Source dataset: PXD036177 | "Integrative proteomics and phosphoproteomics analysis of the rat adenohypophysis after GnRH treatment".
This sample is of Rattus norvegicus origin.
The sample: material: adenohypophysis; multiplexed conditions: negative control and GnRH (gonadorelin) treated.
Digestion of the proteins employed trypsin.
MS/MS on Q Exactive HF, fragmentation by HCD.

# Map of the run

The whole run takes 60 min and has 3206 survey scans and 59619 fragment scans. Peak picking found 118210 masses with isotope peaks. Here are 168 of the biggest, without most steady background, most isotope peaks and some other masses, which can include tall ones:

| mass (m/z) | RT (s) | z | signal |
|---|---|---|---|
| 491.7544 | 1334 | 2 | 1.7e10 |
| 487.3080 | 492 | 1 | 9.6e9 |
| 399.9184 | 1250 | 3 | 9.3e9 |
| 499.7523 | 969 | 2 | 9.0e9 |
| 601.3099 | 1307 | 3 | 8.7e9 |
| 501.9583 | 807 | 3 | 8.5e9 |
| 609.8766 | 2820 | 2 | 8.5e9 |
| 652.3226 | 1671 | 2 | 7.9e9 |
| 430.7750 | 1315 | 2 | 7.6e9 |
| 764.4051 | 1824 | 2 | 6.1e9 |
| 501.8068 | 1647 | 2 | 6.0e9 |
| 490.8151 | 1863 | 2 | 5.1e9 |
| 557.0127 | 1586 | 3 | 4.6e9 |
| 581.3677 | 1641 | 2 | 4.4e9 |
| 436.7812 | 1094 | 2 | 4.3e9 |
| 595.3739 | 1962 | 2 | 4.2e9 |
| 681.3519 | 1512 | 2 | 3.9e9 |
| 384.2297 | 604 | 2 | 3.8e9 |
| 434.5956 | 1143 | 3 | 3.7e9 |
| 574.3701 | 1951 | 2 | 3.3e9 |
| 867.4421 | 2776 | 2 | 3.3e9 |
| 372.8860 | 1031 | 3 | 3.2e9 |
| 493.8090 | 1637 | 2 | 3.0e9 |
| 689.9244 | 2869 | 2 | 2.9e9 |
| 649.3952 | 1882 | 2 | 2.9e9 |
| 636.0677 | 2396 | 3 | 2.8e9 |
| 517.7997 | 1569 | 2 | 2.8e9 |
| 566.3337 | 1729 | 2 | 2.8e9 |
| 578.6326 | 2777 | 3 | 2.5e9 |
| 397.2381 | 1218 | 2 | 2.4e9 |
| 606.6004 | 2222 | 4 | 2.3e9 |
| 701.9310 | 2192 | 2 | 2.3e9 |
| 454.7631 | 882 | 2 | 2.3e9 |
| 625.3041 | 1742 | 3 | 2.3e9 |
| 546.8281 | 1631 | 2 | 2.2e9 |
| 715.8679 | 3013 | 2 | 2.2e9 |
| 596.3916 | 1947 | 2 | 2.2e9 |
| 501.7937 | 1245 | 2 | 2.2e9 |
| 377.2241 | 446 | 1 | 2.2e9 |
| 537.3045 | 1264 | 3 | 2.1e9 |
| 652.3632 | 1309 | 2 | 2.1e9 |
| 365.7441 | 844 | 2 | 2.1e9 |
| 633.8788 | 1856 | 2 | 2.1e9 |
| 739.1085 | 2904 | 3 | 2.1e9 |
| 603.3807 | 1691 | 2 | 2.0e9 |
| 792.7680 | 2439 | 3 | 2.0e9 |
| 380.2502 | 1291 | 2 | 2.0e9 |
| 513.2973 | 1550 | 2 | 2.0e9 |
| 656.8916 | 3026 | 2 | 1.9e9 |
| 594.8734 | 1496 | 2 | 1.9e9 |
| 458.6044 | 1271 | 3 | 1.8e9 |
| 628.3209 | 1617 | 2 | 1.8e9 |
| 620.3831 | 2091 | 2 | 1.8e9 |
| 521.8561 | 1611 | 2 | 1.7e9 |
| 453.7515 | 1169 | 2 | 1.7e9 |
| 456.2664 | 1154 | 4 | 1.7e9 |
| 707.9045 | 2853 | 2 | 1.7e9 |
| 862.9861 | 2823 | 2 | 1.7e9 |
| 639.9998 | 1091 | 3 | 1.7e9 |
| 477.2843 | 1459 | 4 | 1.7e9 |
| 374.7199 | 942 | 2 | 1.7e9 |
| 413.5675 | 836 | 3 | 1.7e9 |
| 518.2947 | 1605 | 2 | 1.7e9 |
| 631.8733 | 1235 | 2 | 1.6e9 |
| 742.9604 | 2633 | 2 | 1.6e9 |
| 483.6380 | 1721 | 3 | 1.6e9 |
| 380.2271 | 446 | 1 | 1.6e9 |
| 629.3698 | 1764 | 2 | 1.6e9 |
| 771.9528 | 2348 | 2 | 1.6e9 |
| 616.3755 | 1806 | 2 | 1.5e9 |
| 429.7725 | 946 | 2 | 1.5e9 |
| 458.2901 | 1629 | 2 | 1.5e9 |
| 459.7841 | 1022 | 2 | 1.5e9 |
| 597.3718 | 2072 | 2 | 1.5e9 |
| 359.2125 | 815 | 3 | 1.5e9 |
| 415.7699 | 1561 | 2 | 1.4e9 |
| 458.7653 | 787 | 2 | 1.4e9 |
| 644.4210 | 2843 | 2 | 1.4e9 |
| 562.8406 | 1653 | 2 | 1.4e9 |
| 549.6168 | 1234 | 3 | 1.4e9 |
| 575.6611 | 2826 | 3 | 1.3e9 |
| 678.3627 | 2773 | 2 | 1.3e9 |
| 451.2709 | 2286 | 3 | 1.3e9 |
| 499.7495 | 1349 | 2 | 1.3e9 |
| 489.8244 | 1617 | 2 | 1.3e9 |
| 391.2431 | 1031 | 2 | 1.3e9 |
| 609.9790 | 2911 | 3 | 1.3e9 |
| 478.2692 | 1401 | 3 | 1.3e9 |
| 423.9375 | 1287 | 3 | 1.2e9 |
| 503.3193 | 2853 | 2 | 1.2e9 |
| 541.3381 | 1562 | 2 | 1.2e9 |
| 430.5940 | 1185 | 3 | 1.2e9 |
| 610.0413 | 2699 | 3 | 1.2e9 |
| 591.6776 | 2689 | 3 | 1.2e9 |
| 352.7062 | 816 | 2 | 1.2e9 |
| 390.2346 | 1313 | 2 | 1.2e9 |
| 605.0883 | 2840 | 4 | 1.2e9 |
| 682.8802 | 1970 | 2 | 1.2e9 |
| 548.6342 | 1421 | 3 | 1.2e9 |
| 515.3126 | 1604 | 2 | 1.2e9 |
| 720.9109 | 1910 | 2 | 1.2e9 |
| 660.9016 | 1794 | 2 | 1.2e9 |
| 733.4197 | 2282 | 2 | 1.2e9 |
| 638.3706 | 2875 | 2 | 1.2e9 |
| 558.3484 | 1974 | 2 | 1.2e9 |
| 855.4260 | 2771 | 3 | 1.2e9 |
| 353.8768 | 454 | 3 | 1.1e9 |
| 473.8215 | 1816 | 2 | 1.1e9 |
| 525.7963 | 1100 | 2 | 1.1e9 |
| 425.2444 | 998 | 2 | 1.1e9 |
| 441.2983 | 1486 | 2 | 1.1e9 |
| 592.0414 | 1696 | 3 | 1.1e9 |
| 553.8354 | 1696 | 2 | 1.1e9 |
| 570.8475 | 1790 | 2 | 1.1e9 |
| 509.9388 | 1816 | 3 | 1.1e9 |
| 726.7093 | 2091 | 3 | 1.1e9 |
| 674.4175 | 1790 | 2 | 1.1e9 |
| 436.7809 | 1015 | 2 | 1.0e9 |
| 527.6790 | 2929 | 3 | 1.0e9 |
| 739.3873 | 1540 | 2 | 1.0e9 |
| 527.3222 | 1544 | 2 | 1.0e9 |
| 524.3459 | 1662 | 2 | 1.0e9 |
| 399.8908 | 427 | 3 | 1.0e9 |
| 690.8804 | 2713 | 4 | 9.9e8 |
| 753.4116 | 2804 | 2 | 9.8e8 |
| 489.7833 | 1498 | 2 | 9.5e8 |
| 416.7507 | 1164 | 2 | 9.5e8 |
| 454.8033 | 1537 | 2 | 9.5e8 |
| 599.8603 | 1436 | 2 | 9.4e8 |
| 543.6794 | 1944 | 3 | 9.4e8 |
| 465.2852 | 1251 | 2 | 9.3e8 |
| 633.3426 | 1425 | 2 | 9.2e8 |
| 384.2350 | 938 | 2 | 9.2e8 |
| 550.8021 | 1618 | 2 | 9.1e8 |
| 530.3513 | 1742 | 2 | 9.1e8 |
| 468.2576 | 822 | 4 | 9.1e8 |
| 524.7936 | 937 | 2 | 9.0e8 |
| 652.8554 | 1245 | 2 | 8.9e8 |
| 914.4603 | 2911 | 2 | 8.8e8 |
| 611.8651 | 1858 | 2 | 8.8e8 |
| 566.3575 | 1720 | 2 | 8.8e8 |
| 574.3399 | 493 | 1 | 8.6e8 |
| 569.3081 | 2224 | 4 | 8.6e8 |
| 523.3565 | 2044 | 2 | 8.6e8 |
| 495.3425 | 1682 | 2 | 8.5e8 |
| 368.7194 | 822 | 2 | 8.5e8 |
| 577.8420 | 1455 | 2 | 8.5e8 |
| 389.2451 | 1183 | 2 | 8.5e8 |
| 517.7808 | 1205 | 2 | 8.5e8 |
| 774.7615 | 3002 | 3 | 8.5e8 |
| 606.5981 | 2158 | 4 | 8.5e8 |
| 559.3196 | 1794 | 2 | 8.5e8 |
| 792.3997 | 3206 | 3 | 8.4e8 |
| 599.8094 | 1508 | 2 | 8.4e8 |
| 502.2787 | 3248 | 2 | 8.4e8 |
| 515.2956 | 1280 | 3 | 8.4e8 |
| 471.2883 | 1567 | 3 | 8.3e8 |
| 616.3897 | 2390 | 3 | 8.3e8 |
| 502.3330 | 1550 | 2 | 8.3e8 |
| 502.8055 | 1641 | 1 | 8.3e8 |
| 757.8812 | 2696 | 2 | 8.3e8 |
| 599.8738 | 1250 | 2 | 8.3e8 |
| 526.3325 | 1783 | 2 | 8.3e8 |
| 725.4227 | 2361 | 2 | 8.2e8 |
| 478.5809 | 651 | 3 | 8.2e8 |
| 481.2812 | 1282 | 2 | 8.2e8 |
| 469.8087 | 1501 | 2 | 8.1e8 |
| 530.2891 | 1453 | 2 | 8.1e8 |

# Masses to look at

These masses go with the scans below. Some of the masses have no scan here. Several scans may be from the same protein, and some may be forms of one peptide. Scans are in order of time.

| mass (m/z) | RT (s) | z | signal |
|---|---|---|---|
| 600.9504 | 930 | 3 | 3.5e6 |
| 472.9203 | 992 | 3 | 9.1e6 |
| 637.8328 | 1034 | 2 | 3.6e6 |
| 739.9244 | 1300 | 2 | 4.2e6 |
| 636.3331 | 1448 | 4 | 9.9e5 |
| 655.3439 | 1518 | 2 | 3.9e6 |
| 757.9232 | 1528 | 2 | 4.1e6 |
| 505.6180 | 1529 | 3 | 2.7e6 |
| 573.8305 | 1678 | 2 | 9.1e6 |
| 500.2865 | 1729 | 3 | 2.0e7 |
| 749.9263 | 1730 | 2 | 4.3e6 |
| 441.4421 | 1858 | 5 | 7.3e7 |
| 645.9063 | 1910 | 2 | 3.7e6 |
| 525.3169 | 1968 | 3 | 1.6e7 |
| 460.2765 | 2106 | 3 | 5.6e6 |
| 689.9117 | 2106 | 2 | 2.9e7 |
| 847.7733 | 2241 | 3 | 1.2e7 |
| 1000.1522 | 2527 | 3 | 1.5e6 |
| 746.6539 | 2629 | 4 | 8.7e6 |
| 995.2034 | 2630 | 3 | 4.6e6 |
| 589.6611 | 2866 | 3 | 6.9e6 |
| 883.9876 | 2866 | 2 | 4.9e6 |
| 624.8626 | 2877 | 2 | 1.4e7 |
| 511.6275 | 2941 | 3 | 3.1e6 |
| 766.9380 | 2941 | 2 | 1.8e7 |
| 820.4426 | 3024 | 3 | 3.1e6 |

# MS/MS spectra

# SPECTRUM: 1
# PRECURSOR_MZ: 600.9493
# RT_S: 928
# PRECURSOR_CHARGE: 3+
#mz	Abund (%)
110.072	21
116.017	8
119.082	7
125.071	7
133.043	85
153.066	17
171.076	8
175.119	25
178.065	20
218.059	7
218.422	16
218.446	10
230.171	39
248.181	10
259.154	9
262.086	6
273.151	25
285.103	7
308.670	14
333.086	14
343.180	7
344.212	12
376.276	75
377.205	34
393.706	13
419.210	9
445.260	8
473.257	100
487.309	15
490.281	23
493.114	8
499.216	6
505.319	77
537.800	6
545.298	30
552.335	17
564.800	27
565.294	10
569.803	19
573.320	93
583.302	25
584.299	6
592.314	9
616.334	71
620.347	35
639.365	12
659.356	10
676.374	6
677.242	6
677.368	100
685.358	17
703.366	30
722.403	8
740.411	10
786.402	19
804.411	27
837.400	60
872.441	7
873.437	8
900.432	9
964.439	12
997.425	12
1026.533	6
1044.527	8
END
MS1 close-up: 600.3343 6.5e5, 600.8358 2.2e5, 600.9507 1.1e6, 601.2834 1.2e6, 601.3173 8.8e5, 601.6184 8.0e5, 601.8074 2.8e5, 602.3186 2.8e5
Shortlist:
- (+229.16)-M(+15.99)PAASTC(+57.02)C(+57.02)GDEK(+229.16), probability 99%
Source protein: Protein transport protein sec16 (Sec16a, A0A8I5ZTA3)
Labelled peaks: 677.368 y4 | 133.043 Imm-C(cam) | 505.319 y2 | 376.276 y1 | 616.334 b4 | 837.400 y5 | 230.171 tag ion | 620.347 y3 | 377.205 b1 | 703.366 b5 | 545.298 b3 | 804.411 b6 | 786.402 b6-H2O | 685.358 b5-H2O | 552.335 b4-CH4SO | 487.309 y2-H2O | 333.086 internal-C(+57.02)GD | 964.439 b7 | 639.365 b5-CH4SO | 997.425 y6 | 659.356 y4-H2O | 740.411 b6-CH4SO | 493.114 internal-C(+57.02)C(+57.02)GD | 218.059 internal-C(+57.02)G | 499.216 y6 2+ | 262.086 internal-TC(+57.02)

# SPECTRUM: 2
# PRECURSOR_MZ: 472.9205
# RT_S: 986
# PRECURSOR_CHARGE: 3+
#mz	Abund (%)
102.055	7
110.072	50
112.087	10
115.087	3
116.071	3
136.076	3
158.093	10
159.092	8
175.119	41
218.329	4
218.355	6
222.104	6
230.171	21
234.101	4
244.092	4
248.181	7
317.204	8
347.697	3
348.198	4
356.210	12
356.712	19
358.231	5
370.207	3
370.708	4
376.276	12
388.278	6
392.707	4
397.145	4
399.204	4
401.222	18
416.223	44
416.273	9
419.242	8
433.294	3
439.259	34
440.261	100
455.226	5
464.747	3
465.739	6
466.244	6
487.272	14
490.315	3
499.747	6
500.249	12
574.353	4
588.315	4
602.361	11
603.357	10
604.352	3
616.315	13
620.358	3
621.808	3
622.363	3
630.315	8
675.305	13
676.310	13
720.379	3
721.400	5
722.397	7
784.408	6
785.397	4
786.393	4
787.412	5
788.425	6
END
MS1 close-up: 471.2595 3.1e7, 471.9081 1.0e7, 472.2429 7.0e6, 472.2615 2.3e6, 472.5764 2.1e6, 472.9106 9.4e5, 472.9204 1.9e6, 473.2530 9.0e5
Shortlist:
- (+229.16)-GAEEPERPFR, probability 98%
Source protein: Transcription activation suppressor (Tasor, A0A8I6AIB8)
Labelled peaks: 175.119 y1 | 230.171 tag ion | 401.222 y6 2+ | 487.272 b3 | 616.315 b4 | 112.087 Imm-R-NH3 | 158.093 y1-NH3 | 419.242 y3 | 102.055 Imm-E | 784.408 y6-NH3 | 466.244 y7 2+ isotope | 465.739 y7 2+ | 358.231 b2 | 392.707 y6-NH3 2+

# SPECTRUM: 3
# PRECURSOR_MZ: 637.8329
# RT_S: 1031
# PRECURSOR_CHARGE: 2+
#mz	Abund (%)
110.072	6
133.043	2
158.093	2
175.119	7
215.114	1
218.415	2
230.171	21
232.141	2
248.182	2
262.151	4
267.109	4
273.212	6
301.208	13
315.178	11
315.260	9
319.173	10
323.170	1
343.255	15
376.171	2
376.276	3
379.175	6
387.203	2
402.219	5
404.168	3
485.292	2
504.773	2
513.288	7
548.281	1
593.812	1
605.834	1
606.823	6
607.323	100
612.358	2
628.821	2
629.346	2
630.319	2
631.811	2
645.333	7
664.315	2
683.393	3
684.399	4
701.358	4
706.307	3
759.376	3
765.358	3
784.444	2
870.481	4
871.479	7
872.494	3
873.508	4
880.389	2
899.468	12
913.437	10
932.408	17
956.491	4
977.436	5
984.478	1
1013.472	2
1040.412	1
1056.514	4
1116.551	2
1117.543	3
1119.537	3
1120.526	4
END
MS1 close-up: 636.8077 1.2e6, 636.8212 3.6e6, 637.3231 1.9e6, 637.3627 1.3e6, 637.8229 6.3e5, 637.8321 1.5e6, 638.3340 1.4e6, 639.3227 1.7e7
Shortlist:
- (+229.16)-IPEGGTGDSGR, probability 99%
Source protein: Kinesin family member 16B (Kif16b, A0ABK0L5F9)
Labelled peaks: 230.171 tag ion | 932.408 y10 | 343.255 b1 | 319.173 y3 | 315.260 a1 | 175.119 y1 | 956.491 b8 | 683.393 b5 | 706.307 y8 | 158.093 y1-NH3 | 784.444 b6 | 232.141 y2 | 628.821 precursor-H2O 2+ | 215.114 y2-NH3

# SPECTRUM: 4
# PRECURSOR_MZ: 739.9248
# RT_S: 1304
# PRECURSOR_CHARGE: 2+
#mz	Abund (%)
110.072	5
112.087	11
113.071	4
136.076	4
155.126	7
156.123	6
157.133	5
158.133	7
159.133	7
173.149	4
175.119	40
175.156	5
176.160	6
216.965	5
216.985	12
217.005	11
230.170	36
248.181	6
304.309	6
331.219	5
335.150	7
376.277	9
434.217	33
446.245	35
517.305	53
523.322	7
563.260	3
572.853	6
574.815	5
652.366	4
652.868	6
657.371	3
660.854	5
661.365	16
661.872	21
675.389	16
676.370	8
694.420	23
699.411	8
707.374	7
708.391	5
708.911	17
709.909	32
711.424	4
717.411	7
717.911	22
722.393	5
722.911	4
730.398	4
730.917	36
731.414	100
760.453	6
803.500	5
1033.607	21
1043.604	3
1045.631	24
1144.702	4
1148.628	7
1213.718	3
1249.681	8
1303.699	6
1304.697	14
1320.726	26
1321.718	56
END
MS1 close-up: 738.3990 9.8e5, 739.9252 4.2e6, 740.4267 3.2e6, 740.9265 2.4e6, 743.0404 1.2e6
Shortlist:
- (+229.16)-TDK(+229.16)LEVC(+57.02)R, probability 99%
Source protein: Muscleblind-like protein 2 (Mbnl2, F2Z3T4)
Labelled peaks: 731.414 precursor-NH3 2+ | 517.305 y6 2+ | 175.119 y1 | 230.170 tag ion | 730.917 precursor-H2O 2+ | 446.245 b2 | 434.217 y3 | 1045.631 b5 | 1033.607 y6 | 112.087 Imm-R-NH3 | 1148.628 y7 | 335.150 y2 | 523.322 b5 2+ | 652.868 b7 2+ | 572.853 b6 2+ | 331.219 b1 | 574.815 y7 2+ | 803.500 b3 | 1144.702 b6 | 563.260 y4

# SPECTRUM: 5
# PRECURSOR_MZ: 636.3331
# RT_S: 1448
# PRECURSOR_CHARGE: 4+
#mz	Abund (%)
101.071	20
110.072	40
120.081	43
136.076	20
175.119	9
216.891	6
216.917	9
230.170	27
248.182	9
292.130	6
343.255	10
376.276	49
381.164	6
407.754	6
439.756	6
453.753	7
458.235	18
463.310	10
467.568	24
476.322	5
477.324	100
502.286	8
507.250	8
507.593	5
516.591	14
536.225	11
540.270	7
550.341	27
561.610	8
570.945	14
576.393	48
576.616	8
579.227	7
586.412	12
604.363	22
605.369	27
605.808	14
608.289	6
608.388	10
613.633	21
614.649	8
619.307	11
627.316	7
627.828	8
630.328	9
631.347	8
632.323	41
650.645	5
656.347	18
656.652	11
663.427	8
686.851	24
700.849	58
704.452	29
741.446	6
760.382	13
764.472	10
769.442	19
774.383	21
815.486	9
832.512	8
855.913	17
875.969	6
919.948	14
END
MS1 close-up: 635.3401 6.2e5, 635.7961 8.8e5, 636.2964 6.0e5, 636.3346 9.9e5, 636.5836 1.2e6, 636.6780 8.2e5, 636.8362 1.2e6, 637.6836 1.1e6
Shortlist:
- (+229.16)-QSGPGLHNQDHFYQQVTK(+229.16), probability 90%
Source protein: Protein transport protein sec16 (Sec16a, A0A8I5ZTA3)
Labelled peaks: 477.324 y2 | 700.849 b11 2+ | 376.276 y1 | 576.393 y3 | 120.081 Imm-F | 632.323 b10 2+ | 110.072 Imm-H | 704.452 y4 | 230.170 tag ion | 467.568 b11 3+ | 613.633 b14 3+ | 774.383 b12 2+ | 101.071 Imm-Q | 136.076 Imm-Y | 769.442 b6 | 855.913 b13 2+ | 570.945 b13 3+ | 516.591 b12 3+ | 919.948 b14 2+ | 815.486 y5-NH3 | 631.347 y8-H2O 2+ | 832.512 y5 | 502.286 b3 | 453.753 b7 2+ | 292.130 internal-YQ | 741.446 a6 | 407.754 y5-H2O 2+

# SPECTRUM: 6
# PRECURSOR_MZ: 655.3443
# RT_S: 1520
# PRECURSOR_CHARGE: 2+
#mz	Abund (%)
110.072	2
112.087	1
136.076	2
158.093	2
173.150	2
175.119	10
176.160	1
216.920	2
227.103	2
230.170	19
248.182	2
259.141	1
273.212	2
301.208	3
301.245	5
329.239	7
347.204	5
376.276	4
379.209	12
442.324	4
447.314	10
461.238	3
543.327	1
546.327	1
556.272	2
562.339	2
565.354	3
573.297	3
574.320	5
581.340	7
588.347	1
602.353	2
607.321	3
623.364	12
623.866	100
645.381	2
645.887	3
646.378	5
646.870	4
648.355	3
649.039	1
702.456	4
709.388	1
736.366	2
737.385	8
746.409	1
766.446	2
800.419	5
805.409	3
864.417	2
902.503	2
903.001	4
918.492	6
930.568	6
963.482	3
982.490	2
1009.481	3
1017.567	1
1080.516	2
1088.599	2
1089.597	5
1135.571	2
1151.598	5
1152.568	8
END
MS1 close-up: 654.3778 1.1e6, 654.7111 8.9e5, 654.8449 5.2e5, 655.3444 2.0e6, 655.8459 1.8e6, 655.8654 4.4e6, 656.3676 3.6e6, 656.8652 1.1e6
Shortlist:
- (+229.16)-AC(+57.02)LYPEATR, probability 99%
Source protein: Intraflagellar transport protein 70B (Ift70b, B2RYD6) (or a close relative)
Labelled peaks: 230.170 tag ion | 175.119 y1 | 737.385 b4 | 347.204 y3 | 574.320 b3 | 963.482 b6 | 301.208 b1 | 1009.481 y8 | 573.297 y5 | 461.238 b2 | 273.212 a1 | 136.076 Imm-Y | 736.366 y6 | 158.093 y1-NH3 | 556.272 y5-NH3 | 1135.571 b8 | 546.327 a3 | 112.087 Imm-R-NH3 | 259.141 y2-NH3 | 709.388 a4

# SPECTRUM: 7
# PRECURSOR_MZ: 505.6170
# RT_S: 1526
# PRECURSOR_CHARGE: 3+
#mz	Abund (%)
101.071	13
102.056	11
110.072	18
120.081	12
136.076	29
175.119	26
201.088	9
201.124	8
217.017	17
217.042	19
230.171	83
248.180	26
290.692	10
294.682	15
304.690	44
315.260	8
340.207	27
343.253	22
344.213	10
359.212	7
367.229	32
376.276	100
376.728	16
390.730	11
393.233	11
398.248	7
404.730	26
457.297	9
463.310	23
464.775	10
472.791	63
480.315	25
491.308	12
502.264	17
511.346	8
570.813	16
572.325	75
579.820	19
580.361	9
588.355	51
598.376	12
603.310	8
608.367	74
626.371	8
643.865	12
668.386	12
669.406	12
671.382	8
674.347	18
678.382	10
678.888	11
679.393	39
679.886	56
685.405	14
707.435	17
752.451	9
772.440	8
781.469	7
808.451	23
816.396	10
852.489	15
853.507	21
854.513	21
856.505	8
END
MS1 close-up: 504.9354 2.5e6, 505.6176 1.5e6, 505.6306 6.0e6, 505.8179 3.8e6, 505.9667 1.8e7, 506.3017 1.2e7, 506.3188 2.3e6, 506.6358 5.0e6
Shortlist:
- (+229.16)-LPASATAATPTER, probability 90%
Source protein: Zinc finger protein 771 (Zfp771, F1M1R7)
Labelled peaks: 230.171 tag ion | 175.119 y1 | 343.253 b1 | 674.347 y6 | 502.264 y4 | 669.406 b5 | 598.376 b4 | 102.056 Imm-E | 752.451 b6-H2O | 580.361 b4-H2O | 603.310 y5 | 511.346 b3 | 315.260 a1
Apparently also in the isolation window: (+229.16)-NLDISRPDK(+229.16)/3 at m/z 505.97, with 376.276 y1 | 457.297 b2 | 572.325 b3 | 588.355 y3 | 685.405 b4 | 772.440 b5

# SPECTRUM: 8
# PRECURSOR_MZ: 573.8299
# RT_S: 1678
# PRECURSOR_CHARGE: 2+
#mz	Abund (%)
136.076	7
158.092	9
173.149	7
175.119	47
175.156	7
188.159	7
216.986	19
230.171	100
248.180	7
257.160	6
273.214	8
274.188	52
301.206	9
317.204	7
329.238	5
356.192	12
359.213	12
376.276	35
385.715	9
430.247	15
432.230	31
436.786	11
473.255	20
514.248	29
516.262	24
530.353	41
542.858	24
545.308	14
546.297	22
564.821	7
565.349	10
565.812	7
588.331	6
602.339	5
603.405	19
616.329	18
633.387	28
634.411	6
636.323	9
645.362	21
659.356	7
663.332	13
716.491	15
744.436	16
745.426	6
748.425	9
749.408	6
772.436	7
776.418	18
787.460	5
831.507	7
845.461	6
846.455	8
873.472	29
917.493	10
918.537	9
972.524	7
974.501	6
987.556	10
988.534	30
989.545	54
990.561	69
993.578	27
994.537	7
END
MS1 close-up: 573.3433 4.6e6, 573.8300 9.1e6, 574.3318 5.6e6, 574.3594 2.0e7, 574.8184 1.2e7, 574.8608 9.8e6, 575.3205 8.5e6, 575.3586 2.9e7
Shortlist:
- (+229.16)-ANMVVEVR, probability 99%
Source protein: Protein transport protein sec16 (Sec16a, A0A8I5ZTA3)
Labelled peaks: 230.171 tag ion | 274.188 y2 | 175.119 y1 | 873.472 b6 | 546.297 b3 | 645.362 b4 | 744.436 b5 | 158.092 y1-NH3 | 301.206 b1 | 846.455 y7 | 273.214 a1 | 972.524 b7 | 564.821 precursor-H2O 2+ | 257.160 y2-NH3
Apparently also in the isolation window: (+229.16)-SDLGGIK(+229.16)/2 at m/z 574.36, with 376.276 y1 | 432.230 b2 | 602.339 b4 | 603.405 y4 | 659.356 b5 | 716.491 y5

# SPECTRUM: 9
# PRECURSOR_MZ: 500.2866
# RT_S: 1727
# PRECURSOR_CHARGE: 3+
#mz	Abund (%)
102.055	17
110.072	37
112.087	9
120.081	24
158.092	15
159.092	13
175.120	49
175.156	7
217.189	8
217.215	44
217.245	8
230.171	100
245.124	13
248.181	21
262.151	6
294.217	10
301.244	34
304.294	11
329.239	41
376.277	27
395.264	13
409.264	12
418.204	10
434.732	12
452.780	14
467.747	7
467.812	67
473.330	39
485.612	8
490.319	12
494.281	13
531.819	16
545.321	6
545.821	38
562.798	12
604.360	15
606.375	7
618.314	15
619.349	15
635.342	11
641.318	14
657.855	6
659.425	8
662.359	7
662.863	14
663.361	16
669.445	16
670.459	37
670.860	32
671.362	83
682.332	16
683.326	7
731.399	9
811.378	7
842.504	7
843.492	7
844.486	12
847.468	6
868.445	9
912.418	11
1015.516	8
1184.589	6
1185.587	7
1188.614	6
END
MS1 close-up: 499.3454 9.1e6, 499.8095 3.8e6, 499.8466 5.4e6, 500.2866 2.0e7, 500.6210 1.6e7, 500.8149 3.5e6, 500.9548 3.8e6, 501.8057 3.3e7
Shortlist:
- (+229.16)-K(+229.16)TESWFSR, probability 99%
Source protein: Protein transport protein sec16 (Sec16a, A0A8I5ZTA3)
Labelled peaks: 230.171 tag ion | 175.120 y1 | 545.821 b5 2+ | 670.459 b2-H2O | 120.081 Imm-F | 102.055 Imm-E | 682.332 y5 | 663.361 b7 2+ isotope | 158.092 y1-NH3 | 619.349 b6 2+ | 452.780 b4 2+ | 662.863 b7 2+ | 159.092 Imm-W | 494.281 precursor-H2O 3+ | 245.124 y2-NH3 | 409.264 b3 2+ | 912.418 y7 | 294.217 b1 2+ | 112.087 Imm-R-NH3 | 811.378 y6 | 262.151 y2

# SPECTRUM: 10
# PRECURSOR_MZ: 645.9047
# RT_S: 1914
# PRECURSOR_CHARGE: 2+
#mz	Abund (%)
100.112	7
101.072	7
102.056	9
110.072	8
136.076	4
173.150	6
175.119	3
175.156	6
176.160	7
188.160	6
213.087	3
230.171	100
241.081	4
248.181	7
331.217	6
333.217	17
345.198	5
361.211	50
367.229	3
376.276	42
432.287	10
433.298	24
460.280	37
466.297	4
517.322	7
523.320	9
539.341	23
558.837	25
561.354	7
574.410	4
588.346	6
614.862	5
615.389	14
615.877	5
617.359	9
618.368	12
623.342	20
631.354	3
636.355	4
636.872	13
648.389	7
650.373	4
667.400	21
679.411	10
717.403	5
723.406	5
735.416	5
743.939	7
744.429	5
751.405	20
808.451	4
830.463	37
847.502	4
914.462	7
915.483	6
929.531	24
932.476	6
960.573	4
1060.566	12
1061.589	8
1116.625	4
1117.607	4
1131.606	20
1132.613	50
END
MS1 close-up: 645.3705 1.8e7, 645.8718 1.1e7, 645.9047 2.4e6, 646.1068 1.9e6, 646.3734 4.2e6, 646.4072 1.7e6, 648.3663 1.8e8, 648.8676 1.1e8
Shortlist:
- (+229.16)-TLGTDVVK(+229.16), probability 90%
Source protein: Kinesin family member 16B (Kif16b, A0ABK0L5F9)
Labelled peaks: 230.171 tag ion | 376.276 y1 | 331.217 b1 | 717.403 b5 | 574.410 y3 | 847.502 y6

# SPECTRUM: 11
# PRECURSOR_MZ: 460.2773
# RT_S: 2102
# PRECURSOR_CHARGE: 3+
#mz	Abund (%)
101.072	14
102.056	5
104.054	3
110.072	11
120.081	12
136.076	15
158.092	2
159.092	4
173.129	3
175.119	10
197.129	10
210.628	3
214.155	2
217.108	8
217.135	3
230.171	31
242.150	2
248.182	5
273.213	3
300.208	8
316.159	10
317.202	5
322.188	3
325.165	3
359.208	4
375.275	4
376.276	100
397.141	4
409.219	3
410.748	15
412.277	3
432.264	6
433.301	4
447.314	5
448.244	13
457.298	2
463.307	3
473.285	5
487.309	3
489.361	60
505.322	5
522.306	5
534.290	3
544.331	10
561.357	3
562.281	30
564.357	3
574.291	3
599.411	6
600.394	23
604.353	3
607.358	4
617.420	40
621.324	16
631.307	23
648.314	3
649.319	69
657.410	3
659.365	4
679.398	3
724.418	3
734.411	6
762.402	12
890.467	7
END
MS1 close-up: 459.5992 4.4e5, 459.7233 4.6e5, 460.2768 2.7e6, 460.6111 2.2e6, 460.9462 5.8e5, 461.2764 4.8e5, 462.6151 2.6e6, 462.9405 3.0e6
Shortlist:
- (+229.16)-SMNSLQIK(+229.16), probability 99%
Source protein: RNA helicase (Ddx19a, A0A8J8Y6U2)
Labelled peaks: 376.276 y1 | 649.319 b4 | 489.361 y2 | 617.420 y3 | 230.171 tag ion | 562.281 b3 | 600.394 y3-NH3 | 631.307 b4-H2O | 621.324 a4 | 101.072 Imm-Q | 448.244 b2 | 762.402 b5 | 890.467 b6 | 734.411 a5 | 599.411 y3-H2O | 317.202 b1 | 534.290 a3 | 104.054 Imm-M | 214.155 internal-LQ-CO | 242.150 internal-LQ

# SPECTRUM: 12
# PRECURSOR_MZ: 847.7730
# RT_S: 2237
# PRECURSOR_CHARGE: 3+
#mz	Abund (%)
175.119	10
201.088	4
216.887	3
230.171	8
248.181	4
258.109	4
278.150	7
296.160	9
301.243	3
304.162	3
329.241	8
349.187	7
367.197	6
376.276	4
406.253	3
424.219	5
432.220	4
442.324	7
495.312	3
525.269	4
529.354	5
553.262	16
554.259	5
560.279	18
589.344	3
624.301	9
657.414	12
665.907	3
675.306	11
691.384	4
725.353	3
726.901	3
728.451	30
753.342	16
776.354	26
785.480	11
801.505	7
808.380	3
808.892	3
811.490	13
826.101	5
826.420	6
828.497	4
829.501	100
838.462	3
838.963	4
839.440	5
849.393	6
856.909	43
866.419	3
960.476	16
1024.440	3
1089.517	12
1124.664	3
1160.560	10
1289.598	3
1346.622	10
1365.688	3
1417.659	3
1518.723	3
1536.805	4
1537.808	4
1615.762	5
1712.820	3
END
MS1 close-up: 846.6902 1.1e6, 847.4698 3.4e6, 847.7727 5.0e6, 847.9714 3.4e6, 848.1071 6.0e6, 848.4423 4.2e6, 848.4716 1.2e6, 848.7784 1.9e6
Shortlist:
- (+229.16)-VLSQATPPTAGEAELATDQQER, probability 99%
Source protein: Hsp70-binding protein 1 (Hspbp1, Q6IMX7)
Labelled peaks: 829.501 b6 | 856.909 y16 2+ | 728.451 b5 | 776.354 y6 | 560.279 y4 | 960.476 y8 | 553.262 internal-PPTAGE | 811.490 b6-H2O | 657.414 b4 | 1089.517 y9 | 675.306 y5 | 1160.560 y10 | 1346.622 y12 | 175.119 y1 | 296.160 internal-TPP | 329.241 b1 | 230.171 tag ion | 278.150 internal-TPP-H2O | 801.505 a6 | 442.324 b2 | 367.197 internal-ATPP | 1615.762 y15 | 529.354 b3 | 424.219 internal-PPTAG | 201.088 internal-EA | 258.109 internal-QE | 432.220 y3 | 1712.820 y16 | 1289.598 y11 | 1417.659 y13 | 304.162 y2 | 301.243 a1 | 808.380 y15 2+

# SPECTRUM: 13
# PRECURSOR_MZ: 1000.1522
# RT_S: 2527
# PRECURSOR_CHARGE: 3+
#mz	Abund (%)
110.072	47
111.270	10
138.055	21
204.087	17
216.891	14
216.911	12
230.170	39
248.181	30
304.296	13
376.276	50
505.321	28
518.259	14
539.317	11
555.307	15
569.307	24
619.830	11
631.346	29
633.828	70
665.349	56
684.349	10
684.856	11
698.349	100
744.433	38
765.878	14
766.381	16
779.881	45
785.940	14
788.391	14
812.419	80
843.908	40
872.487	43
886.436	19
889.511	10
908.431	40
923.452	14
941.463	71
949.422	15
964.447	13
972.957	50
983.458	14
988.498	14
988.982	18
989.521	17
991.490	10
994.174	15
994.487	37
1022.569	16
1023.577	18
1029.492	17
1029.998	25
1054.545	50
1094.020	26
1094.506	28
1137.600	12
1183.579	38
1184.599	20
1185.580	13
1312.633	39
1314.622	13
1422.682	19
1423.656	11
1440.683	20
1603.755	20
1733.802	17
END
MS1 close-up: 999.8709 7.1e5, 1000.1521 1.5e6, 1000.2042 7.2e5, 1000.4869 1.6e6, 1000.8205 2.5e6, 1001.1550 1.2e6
Shortlist:
- (+229.16)-C(+57.02)QLLQQHEEYQEELEFC(+57.02)EK(+229.16), probability 99%
Source protein: Hsp70-binding protein 1 (Hspbp1, Q6IMX7)
Labelled peaks: 698.349 b9 2+ | 812.419 y4 | 941.463 y5 | 633.828 b8 2+ | 665.349 y3 | 972.957 b13 2+ | 376.276 y1 | 1054.545 y6 | 110.072 Imm-H | 779.881 b10 2+ | 872.487 b5 | 843.908 b11 2+ | 908.431 b12 2+ | 1312.633 y8 | 230.170 tag ion | 1183.579 y7 | 744.433 b4 | 631.346 b3 | 505.321 y2 | 1094.020 b15 2+ | 1029.998 b14 2+ isotope | 569.307 b7 2+ | 1603.755 y10 | 1440.683 y9 | 1422.682 y9-H2O | 1029.492 b14 2+ | 923.452 y5-H2O | 518.259 b2 | 964.447 b13-NH3 2+ | 1137.600 b7 | 1423.656 y9-NH3

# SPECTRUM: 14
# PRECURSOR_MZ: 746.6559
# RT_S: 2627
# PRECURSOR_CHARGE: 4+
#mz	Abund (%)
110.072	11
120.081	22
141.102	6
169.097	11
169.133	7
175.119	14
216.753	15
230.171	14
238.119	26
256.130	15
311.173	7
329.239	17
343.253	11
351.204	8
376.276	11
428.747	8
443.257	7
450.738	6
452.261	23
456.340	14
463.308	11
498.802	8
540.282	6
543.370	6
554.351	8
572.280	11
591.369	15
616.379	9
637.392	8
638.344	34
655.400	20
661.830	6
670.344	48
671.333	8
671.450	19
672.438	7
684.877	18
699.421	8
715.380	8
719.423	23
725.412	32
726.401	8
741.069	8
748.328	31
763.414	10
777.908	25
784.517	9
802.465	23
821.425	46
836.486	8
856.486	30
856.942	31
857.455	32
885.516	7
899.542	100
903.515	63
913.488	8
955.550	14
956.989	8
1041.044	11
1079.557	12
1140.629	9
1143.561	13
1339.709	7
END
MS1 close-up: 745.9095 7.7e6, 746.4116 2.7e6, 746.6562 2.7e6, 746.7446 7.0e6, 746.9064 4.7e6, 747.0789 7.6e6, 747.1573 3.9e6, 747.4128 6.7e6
Shortlist:
- (+229.16)-VPQTFTPASLASGEGNEIVHQQSK(+229.16), probability 99%
Source protein: Protein transport protein sec16 (Sec16a, A0A8I5ZTA3)
Labelled peaks: 903.515 b6 | 821.425 y13 2+ | 638.344 y16 3+ | 856.942 y14 2+ | 856.486 y5 | 238.119 internal-PAS-H2O | 777.908 y12 2+ | 719.423 y4 | 802.465 b5 | 120.081 Imm-F | 655.400 b4 | 684.877 y10 2+ | 329.239 b1 | 256.130 internal-PAS | 591.369 y3 | 955.550 y6 | 230.171 tag ion | 376.276 y1 | 110.072 Imm-H | 169.097 internal-PA | 463.308 y2 | 1041.044 y18 2+ | 1140.629 b9-H2O | 428.747 y5 2+ | 554.351 b3 | 637.392 b4-H2O | 913.488 y15 2+ | 141.102 internal-PA-CO

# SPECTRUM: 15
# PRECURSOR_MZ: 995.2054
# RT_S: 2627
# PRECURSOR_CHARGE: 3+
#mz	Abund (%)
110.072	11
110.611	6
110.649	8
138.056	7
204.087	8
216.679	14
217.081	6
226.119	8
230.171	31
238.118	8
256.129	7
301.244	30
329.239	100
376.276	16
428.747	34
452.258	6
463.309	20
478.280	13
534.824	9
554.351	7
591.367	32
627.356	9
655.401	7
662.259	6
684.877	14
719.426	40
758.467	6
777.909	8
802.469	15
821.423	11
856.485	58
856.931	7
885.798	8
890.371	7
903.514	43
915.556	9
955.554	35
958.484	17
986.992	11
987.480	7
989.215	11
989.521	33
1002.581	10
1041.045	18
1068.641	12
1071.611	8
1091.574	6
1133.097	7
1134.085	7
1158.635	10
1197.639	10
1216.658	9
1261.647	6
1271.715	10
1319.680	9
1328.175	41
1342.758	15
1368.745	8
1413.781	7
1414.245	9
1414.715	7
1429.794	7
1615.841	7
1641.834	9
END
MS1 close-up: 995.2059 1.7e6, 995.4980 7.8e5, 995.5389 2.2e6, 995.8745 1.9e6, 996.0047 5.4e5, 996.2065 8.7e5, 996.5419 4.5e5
The same neutral mass as scan 14, in a different charge state and at about the same time. The peaks in common include that scan's y4, y5, y5 2+, y6, y10 2+, y12 2+, y13 2+ and y18 2+.
Shortlist:
- (+229.16)-VPQTFTPASLASGEGNEIVHQQSK(+229.16), probability 99%
Source protein: Protein transport protein sec16 (Sec16a, A0A8I5ZTA3)
Labelled peaks: 329.239 b1 | 856.485 y5 | 903.514 b6 | 1328.175 y23 2+ | 719.426 y4 | 955.554 y6 | 428.747 y5 2+ | 989.521 precursor-NH3 3+ | 591.367 y3 | 230.171 tag ion | 301.244 a1 | 463.309 y2 | 1041.045 y18 2+ | 376.276 y1 | 1342.758 b11 | 802.469 b5 | 684.877 y10 2+ | 478.280 y6 2+ | 1068.641 y7 | 110.072 Imm-H | 821.423 y13 2+ | 1271.715 b10 | 1158.635 b9 | 1641.834 y13 | 534.824 y7 2+ | 1319.680 y23-NH3 2+ | 226.119 internal-PQ | 1368.745 y10 | 238.118 internal-PAS-H2O | 777.909 y12 2+ | 1071.611 b8 | 885.798 y23 3+ | 1133.097 b20 2+ | 655.401 b4 | 1429.794 b12 | 554.351 b3 | 256.129 internal-PAS | 1615.841 b14 | 1091.574 y19 2+

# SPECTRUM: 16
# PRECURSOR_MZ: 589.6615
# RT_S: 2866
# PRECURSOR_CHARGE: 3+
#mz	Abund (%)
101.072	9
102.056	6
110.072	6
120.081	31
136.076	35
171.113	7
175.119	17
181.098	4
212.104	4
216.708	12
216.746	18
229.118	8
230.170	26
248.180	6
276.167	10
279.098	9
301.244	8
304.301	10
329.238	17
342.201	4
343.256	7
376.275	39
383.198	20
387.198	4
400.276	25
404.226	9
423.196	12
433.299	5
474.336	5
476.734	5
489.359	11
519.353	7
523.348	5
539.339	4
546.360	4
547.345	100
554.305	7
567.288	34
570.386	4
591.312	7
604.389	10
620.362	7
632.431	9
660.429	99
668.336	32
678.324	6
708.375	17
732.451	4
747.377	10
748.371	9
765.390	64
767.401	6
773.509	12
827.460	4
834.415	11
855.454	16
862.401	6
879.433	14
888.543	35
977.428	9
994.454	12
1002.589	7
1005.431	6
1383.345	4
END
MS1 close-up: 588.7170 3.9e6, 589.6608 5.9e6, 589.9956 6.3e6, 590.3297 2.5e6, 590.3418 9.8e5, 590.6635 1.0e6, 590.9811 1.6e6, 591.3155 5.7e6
Shortlist:
- (+229.16)-VAFLLDNPTYQTR, probability 99%
Source protein: Intraflagellar transport protein 70B (Ift70b, B2RYD6)
Labelled peaks: 547.345 b3 | 660.429 b4 | 765.390 y6 | 136.076 Imm-Y | 888.543 b6 | 567.288 y4 | 668.336 y5 | 120.081 Imm-F | 230.170 tag ion | 400.276 b2 | 383.198 y6 2+ | 175.119 y1 | 329.238 b1 | 879.433 y7 | 994.454 y8 | 773.509 b5 | 276.167 y2 | 747.377 y6-H2O | 404.226 y3 | 632.431 a4 | 977.428 y8-NH3 | 101.072 Imm-Q | 229.118 internal-LD | 301.244 a1 | 1002.589 b7 | 519.353 a3 | 862.401 y7-NH3 | 387.198 y3-NH3 | 342.201 internal-LLD | 212.104 internal-NP

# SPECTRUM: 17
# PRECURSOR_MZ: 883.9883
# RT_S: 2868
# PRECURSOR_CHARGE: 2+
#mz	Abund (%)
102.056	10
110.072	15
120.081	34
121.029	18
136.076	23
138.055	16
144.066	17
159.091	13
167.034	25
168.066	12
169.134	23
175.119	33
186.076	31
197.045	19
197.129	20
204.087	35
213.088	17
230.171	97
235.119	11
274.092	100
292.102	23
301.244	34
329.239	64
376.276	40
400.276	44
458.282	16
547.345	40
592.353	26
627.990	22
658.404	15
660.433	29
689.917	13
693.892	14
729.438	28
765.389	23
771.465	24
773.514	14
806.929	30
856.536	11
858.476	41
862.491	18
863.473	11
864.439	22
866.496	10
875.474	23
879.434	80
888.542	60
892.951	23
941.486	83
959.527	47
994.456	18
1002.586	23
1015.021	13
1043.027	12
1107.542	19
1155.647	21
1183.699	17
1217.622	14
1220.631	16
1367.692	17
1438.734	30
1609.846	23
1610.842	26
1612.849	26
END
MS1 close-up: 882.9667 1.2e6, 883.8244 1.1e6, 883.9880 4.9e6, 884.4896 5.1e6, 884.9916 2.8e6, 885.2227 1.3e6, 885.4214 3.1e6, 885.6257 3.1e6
Same neutral mass as scan 16, at another charge and at about the same time. Shared peaks include scan 16's b4, b5, b6, b7, y1, y6, y7 and y8.
Shortlist:
- (+229.16)-VAFLLDNPTYQTR, probability 99%
Source protein: Intraflagellar transport protein 70B (Ift70b, B2RYD6)
Labelled peaks: 230.171 tag ion | 879.434 y7 | 329.239 b1 | 888.542 b6 | 400.276 b2 | 547.345 b3 | 120.081 Imm-F | 301.244 a1 | 175.119 y1 | 1438.734 y12 | 660.433 b4 | 1002.586 b7 | 875.474 precursor-NH3 2+ | 136.076 Imm-Y | 765.389 y6 | 1107.542 y9 | 994.456 y8 | 1367.692 y11 | 1220.631 y10 | 773.514 b5

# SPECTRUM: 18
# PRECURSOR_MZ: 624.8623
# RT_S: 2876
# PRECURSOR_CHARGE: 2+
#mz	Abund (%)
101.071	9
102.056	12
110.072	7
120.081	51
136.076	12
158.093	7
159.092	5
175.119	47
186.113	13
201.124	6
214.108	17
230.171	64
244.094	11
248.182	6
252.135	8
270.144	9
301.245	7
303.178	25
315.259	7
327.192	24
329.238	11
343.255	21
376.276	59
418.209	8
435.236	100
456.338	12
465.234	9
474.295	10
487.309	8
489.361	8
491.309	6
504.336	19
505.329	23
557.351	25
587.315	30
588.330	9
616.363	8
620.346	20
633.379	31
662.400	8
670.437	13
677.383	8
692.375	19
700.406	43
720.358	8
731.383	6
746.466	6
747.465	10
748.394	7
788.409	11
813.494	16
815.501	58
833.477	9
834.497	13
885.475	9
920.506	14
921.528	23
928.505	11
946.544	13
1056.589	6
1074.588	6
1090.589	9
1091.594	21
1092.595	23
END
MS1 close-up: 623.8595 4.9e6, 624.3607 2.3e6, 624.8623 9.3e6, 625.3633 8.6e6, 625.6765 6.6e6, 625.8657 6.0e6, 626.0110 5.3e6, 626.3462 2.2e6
Shortlist:
- (+229.16)-VLDIFEQR, probability 98%
Source protein: Rho guanine nucleotide exchange factor 40 (Arhgef40, A0A8I5ZUE2)
Labelled peaks: 230.171 tag ion | 120.081 Imm-F | 175.119 y1 | 557.351 b3 | 303.178 y2 | 692.375 y5 | 670.437 b4 | 946.544 b6 | 102.056 Imm-E | 329.238 b1 | 101.071 Imm-Q | 301.245 a1 | 158.093 y1-NH3 | 1056.589 b7-H2O

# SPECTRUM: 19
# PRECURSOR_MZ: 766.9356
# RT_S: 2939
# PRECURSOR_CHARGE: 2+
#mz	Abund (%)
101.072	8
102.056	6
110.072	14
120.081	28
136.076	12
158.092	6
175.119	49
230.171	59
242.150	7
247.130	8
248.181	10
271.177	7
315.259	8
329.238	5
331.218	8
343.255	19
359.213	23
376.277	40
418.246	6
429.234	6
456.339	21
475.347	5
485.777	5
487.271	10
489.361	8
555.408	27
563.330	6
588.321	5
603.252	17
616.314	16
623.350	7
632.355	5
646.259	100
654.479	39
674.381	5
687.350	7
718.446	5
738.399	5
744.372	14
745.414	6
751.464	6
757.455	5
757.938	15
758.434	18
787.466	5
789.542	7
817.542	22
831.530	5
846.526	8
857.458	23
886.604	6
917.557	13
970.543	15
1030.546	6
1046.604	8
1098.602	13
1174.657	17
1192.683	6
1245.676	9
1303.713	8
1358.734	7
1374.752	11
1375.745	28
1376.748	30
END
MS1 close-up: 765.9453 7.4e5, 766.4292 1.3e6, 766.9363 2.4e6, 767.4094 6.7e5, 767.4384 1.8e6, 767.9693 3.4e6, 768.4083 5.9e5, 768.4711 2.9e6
Shortlist:
- (+229.16)-EQEAGLLQFLR, probability 99%
Source protein: Hsp70-binding protein 1 (Hspbp1, Q6IMX7)
Labelled peaks: 230.171 tag ion | 175.119 y1 | 120.081 Imm-F | 857.458 b6 | 359.213 b1 | 758.434 precursor-H2O 2+ isotope | 1174.657 y10 | 616.314 b3 | 970.543 b7 | 757.938 precursor-H2O 2+ | 744.372 b5 | 917.557 y8 | 1098.602 b8 | 487.271 b2 | 1245.676 b9 | 101.072 Imm-Q | 331.218 a1 | 1046.604 y9 | 846.526 y7 | 271.177 y2-NH3 | 687.350 b4 | 242.150 internal-AGL | 418.246 y3-NH3 | 158.092 y1-NH3 | 102.056 Imm-E | 563.330 y4 | 588.321 a3

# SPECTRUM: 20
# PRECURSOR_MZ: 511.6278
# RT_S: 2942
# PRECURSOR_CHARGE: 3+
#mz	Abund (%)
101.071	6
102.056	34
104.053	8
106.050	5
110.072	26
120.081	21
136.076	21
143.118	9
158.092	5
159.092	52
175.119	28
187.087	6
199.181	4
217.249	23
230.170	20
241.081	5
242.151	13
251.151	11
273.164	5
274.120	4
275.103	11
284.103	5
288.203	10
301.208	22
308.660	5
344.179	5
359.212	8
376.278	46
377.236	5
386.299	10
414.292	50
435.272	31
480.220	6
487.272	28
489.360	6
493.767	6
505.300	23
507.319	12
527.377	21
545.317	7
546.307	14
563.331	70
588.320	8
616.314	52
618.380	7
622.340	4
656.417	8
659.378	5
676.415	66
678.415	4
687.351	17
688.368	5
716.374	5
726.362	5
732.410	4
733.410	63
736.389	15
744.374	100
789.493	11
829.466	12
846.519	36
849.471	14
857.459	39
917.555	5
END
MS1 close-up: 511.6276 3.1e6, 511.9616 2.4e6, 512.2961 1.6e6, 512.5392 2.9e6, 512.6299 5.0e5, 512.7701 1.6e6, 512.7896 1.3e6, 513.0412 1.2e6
The same neutral mass as scan 19, in a different charge state and at about the same time. The peaks in common include that scan's b3, b4, b5, b6, y1, y4, y7 and y8.
Shortlist:
- (+229.16)-EQEAGLLQFLR, probability 99%
Source protein: Hsp70-binding protein 1 (Hspbp1, Q6IMX7)
Labelled peaks: 744.374 b5 | 563.331 y4 | 676.415 y5 | 616.314 b3 | 857.459 b6 | 846.519 y7 | 102.056 Imm-E | 435.272 y3 | 487.272 b2 | 175.119 y1 | 120.081 Imm-F | 230.170 tag ion | 687.351 b4 | 546.307 y4-NH3 | 242.151 internal-LQ | 829.466 a6 | 789.493 y6 | 288.203 y2 | 588.320 a3 | 359.212 b1 | 545.317 y4-H2O | 101.071 Imm-Q | 726.362 b5-H2O | 917.555 y8 | 158.092 y1-NH3 | 716.374 a5
Apparently also in the isolation window: (+229.16)-AIIEEYLHLNDMK(+229.16)/4 at m/z 512.54, with 376.278 y1 | 414.292 b2 | 507.319 y2 | 527.377 b3 | 622.340 y3 | 656.417 b4 | 736.389 y4 | 849.471 y5

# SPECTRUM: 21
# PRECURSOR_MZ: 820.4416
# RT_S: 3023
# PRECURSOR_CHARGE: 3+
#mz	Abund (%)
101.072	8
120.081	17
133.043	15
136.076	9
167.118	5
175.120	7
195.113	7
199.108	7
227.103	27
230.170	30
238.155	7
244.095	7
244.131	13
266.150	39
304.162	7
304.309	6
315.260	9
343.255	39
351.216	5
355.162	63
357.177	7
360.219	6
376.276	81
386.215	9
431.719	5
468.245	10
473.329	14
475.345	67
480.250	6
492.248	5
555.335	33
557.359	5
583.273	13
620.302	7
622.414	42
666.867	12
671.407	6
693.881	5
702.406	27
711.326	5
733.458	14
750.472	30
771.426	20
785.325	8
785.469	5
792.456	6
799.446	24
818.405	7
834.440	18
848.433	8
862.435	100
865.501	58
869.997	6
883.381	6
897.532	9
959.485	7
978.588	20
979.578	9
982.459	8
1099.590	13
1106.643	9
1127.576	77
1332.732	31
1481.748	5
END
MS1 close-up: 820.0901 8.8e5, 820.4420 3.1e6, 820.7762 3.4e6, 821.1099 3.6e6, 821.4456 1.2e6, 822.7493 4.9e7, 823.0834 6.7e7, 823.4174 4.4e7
Shortlist:
- (+229.16)-IPDFC(+57.02)PPAPEQIDQFVK(+229.16), probability 99%
Source protein: Dual specificity protein phosphatase 23 (Dusp23, D3ZRL3)
Labelled peaks: 862.435 b5 | 376.276 y1 | 1127.576 b8 | 475.345 y2 | 355.162 internal-PEQ | 865.501 y5 | 622.414 y3 | 266.150 internal-PPA | 343.255 b1 | 555.335 b3 | 1332.732 y9 | 230.170 tag ion | 750.472 y4 | 227.103 internal-PE | 702.406 b4 | 799.446 y12 2+ | 978.588 y6 | 834.440 a5 | 120.081 Imm-F | 133.043 Imm-C(cam) | 583.273 internal-PEQID | 1099.590 a8 | 666.867 y9 2+ | 468.245 internal-PEQI | 315.260 a1 | 1106.643 y7 | 101.072 Imm-Q | 199.108 internal-PE-CO | 959.485 b6 | 195.113 internal-PP | 620.302 internal-PPAPEQ | 244.095 internal-DQ | 357.177 internal-QID | 167.118 internal-PP-CO | 492.248 internal-PPAPE | 693.881 y10-NH3 2+

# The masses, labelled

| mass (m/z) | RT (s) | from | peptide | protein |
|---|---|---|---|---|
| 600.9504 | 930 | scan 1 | (+229.16)-M(+15.99)PAASTC(+57.02)C(+57.02)GDEK(+229.16) | Sec16a |
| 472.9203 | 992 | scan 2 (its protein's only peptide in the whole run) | (+229.16)-GAEEPERPFR | Tasor (rests on one peptide) |
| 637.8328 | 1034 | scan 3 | (+229.16)-IPEGGTGDSGR | Kif16b |
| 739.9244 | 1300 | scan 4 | (+229.16)-TDK(+229.16)LEVC(+57.02)R | Mbnl2 |
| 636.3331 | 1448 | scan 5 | (+229.16)-QSGPGLHNQDHFYQQVTK(+229.16) | Sec16a |
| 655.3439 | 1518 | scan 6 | (+229.16)-AC(+57.02)LYPEATR | Ift70b (or a close relative) |
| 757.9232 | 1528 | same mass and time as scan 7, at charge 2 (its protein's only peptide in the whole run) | (+229.16)-LPASATAATPTER | Zfp771 (rests on one peptide) |
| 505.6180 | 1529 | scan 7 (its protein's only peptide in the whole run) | (+229.16)-LPASATAATPTER | Zfp771 (rests on one peptide) |
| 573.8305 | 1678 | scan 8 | (+229.16)-ANMVVEVR | Sec16a |
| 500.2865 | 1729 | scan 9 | (+229.16)-K(+229.16)TESWFSR | Sec16a |
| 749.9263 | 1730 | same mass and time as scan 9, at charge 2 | (+229.16)-K(+229.16)TESWFSR | Sec16a |
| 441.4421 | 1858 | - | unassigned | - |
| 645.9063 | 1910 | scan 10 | (+229.16)-TLGTDVVK(+229.16) | Kif16b |
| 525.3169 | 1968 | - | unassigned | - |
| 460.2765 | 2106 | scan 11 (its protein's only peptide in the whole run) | (+229.16)-SMNSLQIK(+229.16) | Ddx19a (rests on one peptide) |
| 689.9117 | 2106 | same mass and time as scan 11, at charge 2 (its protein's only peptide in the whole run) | (+229.16)-SMNSLQIK(+229.16) | Ddx19a (rests on one peptide) |
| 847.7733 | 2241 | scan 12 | (+229.16)-VLSQATPPTAGEAELATDQQER | Hspbp1 |
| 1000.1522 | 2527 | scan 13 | (+229.16)-C(+57.02)QLLQQHEEYQEELEFC(+57.02)EK(+229.16) | Hspbp1 |
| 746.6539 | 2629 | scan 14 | (+229.16)-VPQTFTPASLASGEGNEIVHQQSK(+229.16) | Sec16a |
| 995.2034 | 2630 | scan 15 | (+229.16)-VPQTFTPASLASGEGNEIVHQQSK(+229.16) | Sec16a |
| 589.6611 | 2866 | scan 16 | (+229.16)-VAFLLDNPTYQTR | Ift70b |
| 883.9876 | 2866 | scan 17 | (+229.16)-VAFLLDNPTYQTR | Ift70b |
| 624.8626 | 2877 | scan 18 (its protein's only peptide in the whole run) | (+229.16)-VLDIFEQR | Arhgef40 (rests on one peptide) |
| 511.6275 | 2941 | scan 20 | (+229.16)-EQEAGLLQFLR | Hspbp1 |
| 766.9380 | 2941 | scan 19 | (+229.16)-EQEAGLLQFLR | Hspbp1 |
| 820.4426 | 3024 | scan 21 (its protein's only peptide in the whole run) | (+229.16)-IPDFC(+57.02)PPAPEQIDQFVK(+229.16) | Dusp23 (rests on one peptide) |

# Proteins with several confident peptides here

- Scans 1, 5, 8, 9, 14 and 15: 5 peptides of Protein transport protein sec16 (Sec16a, A0A8I5ZTA3). These scans cover residues 264-287, 643-650, 1036-1053, 1689-1700 and 2112-2119 of its 2366 residues.
- Scans 3 and 10: 2 peptides of Kinesin family member 16B (Kif16b, A0ABK0L5F9). These scans cover residues 40-50 and 81-88 of its 1385 residues.
- Scans 6, 16 and 17: 2 peptides of Intraflagellar transport protein 70B (Ift70b, B2RYD6). These scans cover residues 92-113 of its 664 residues. 1 of the peptides could also come from a close relative.
- Scans 12, 13, 19 and 20: 3 peptides of Hsp70-binding protein 1 (Hspbp1, Q6IMX7). These scans cover residues 97-118, 216-226 and 323-341 of its 357 residues.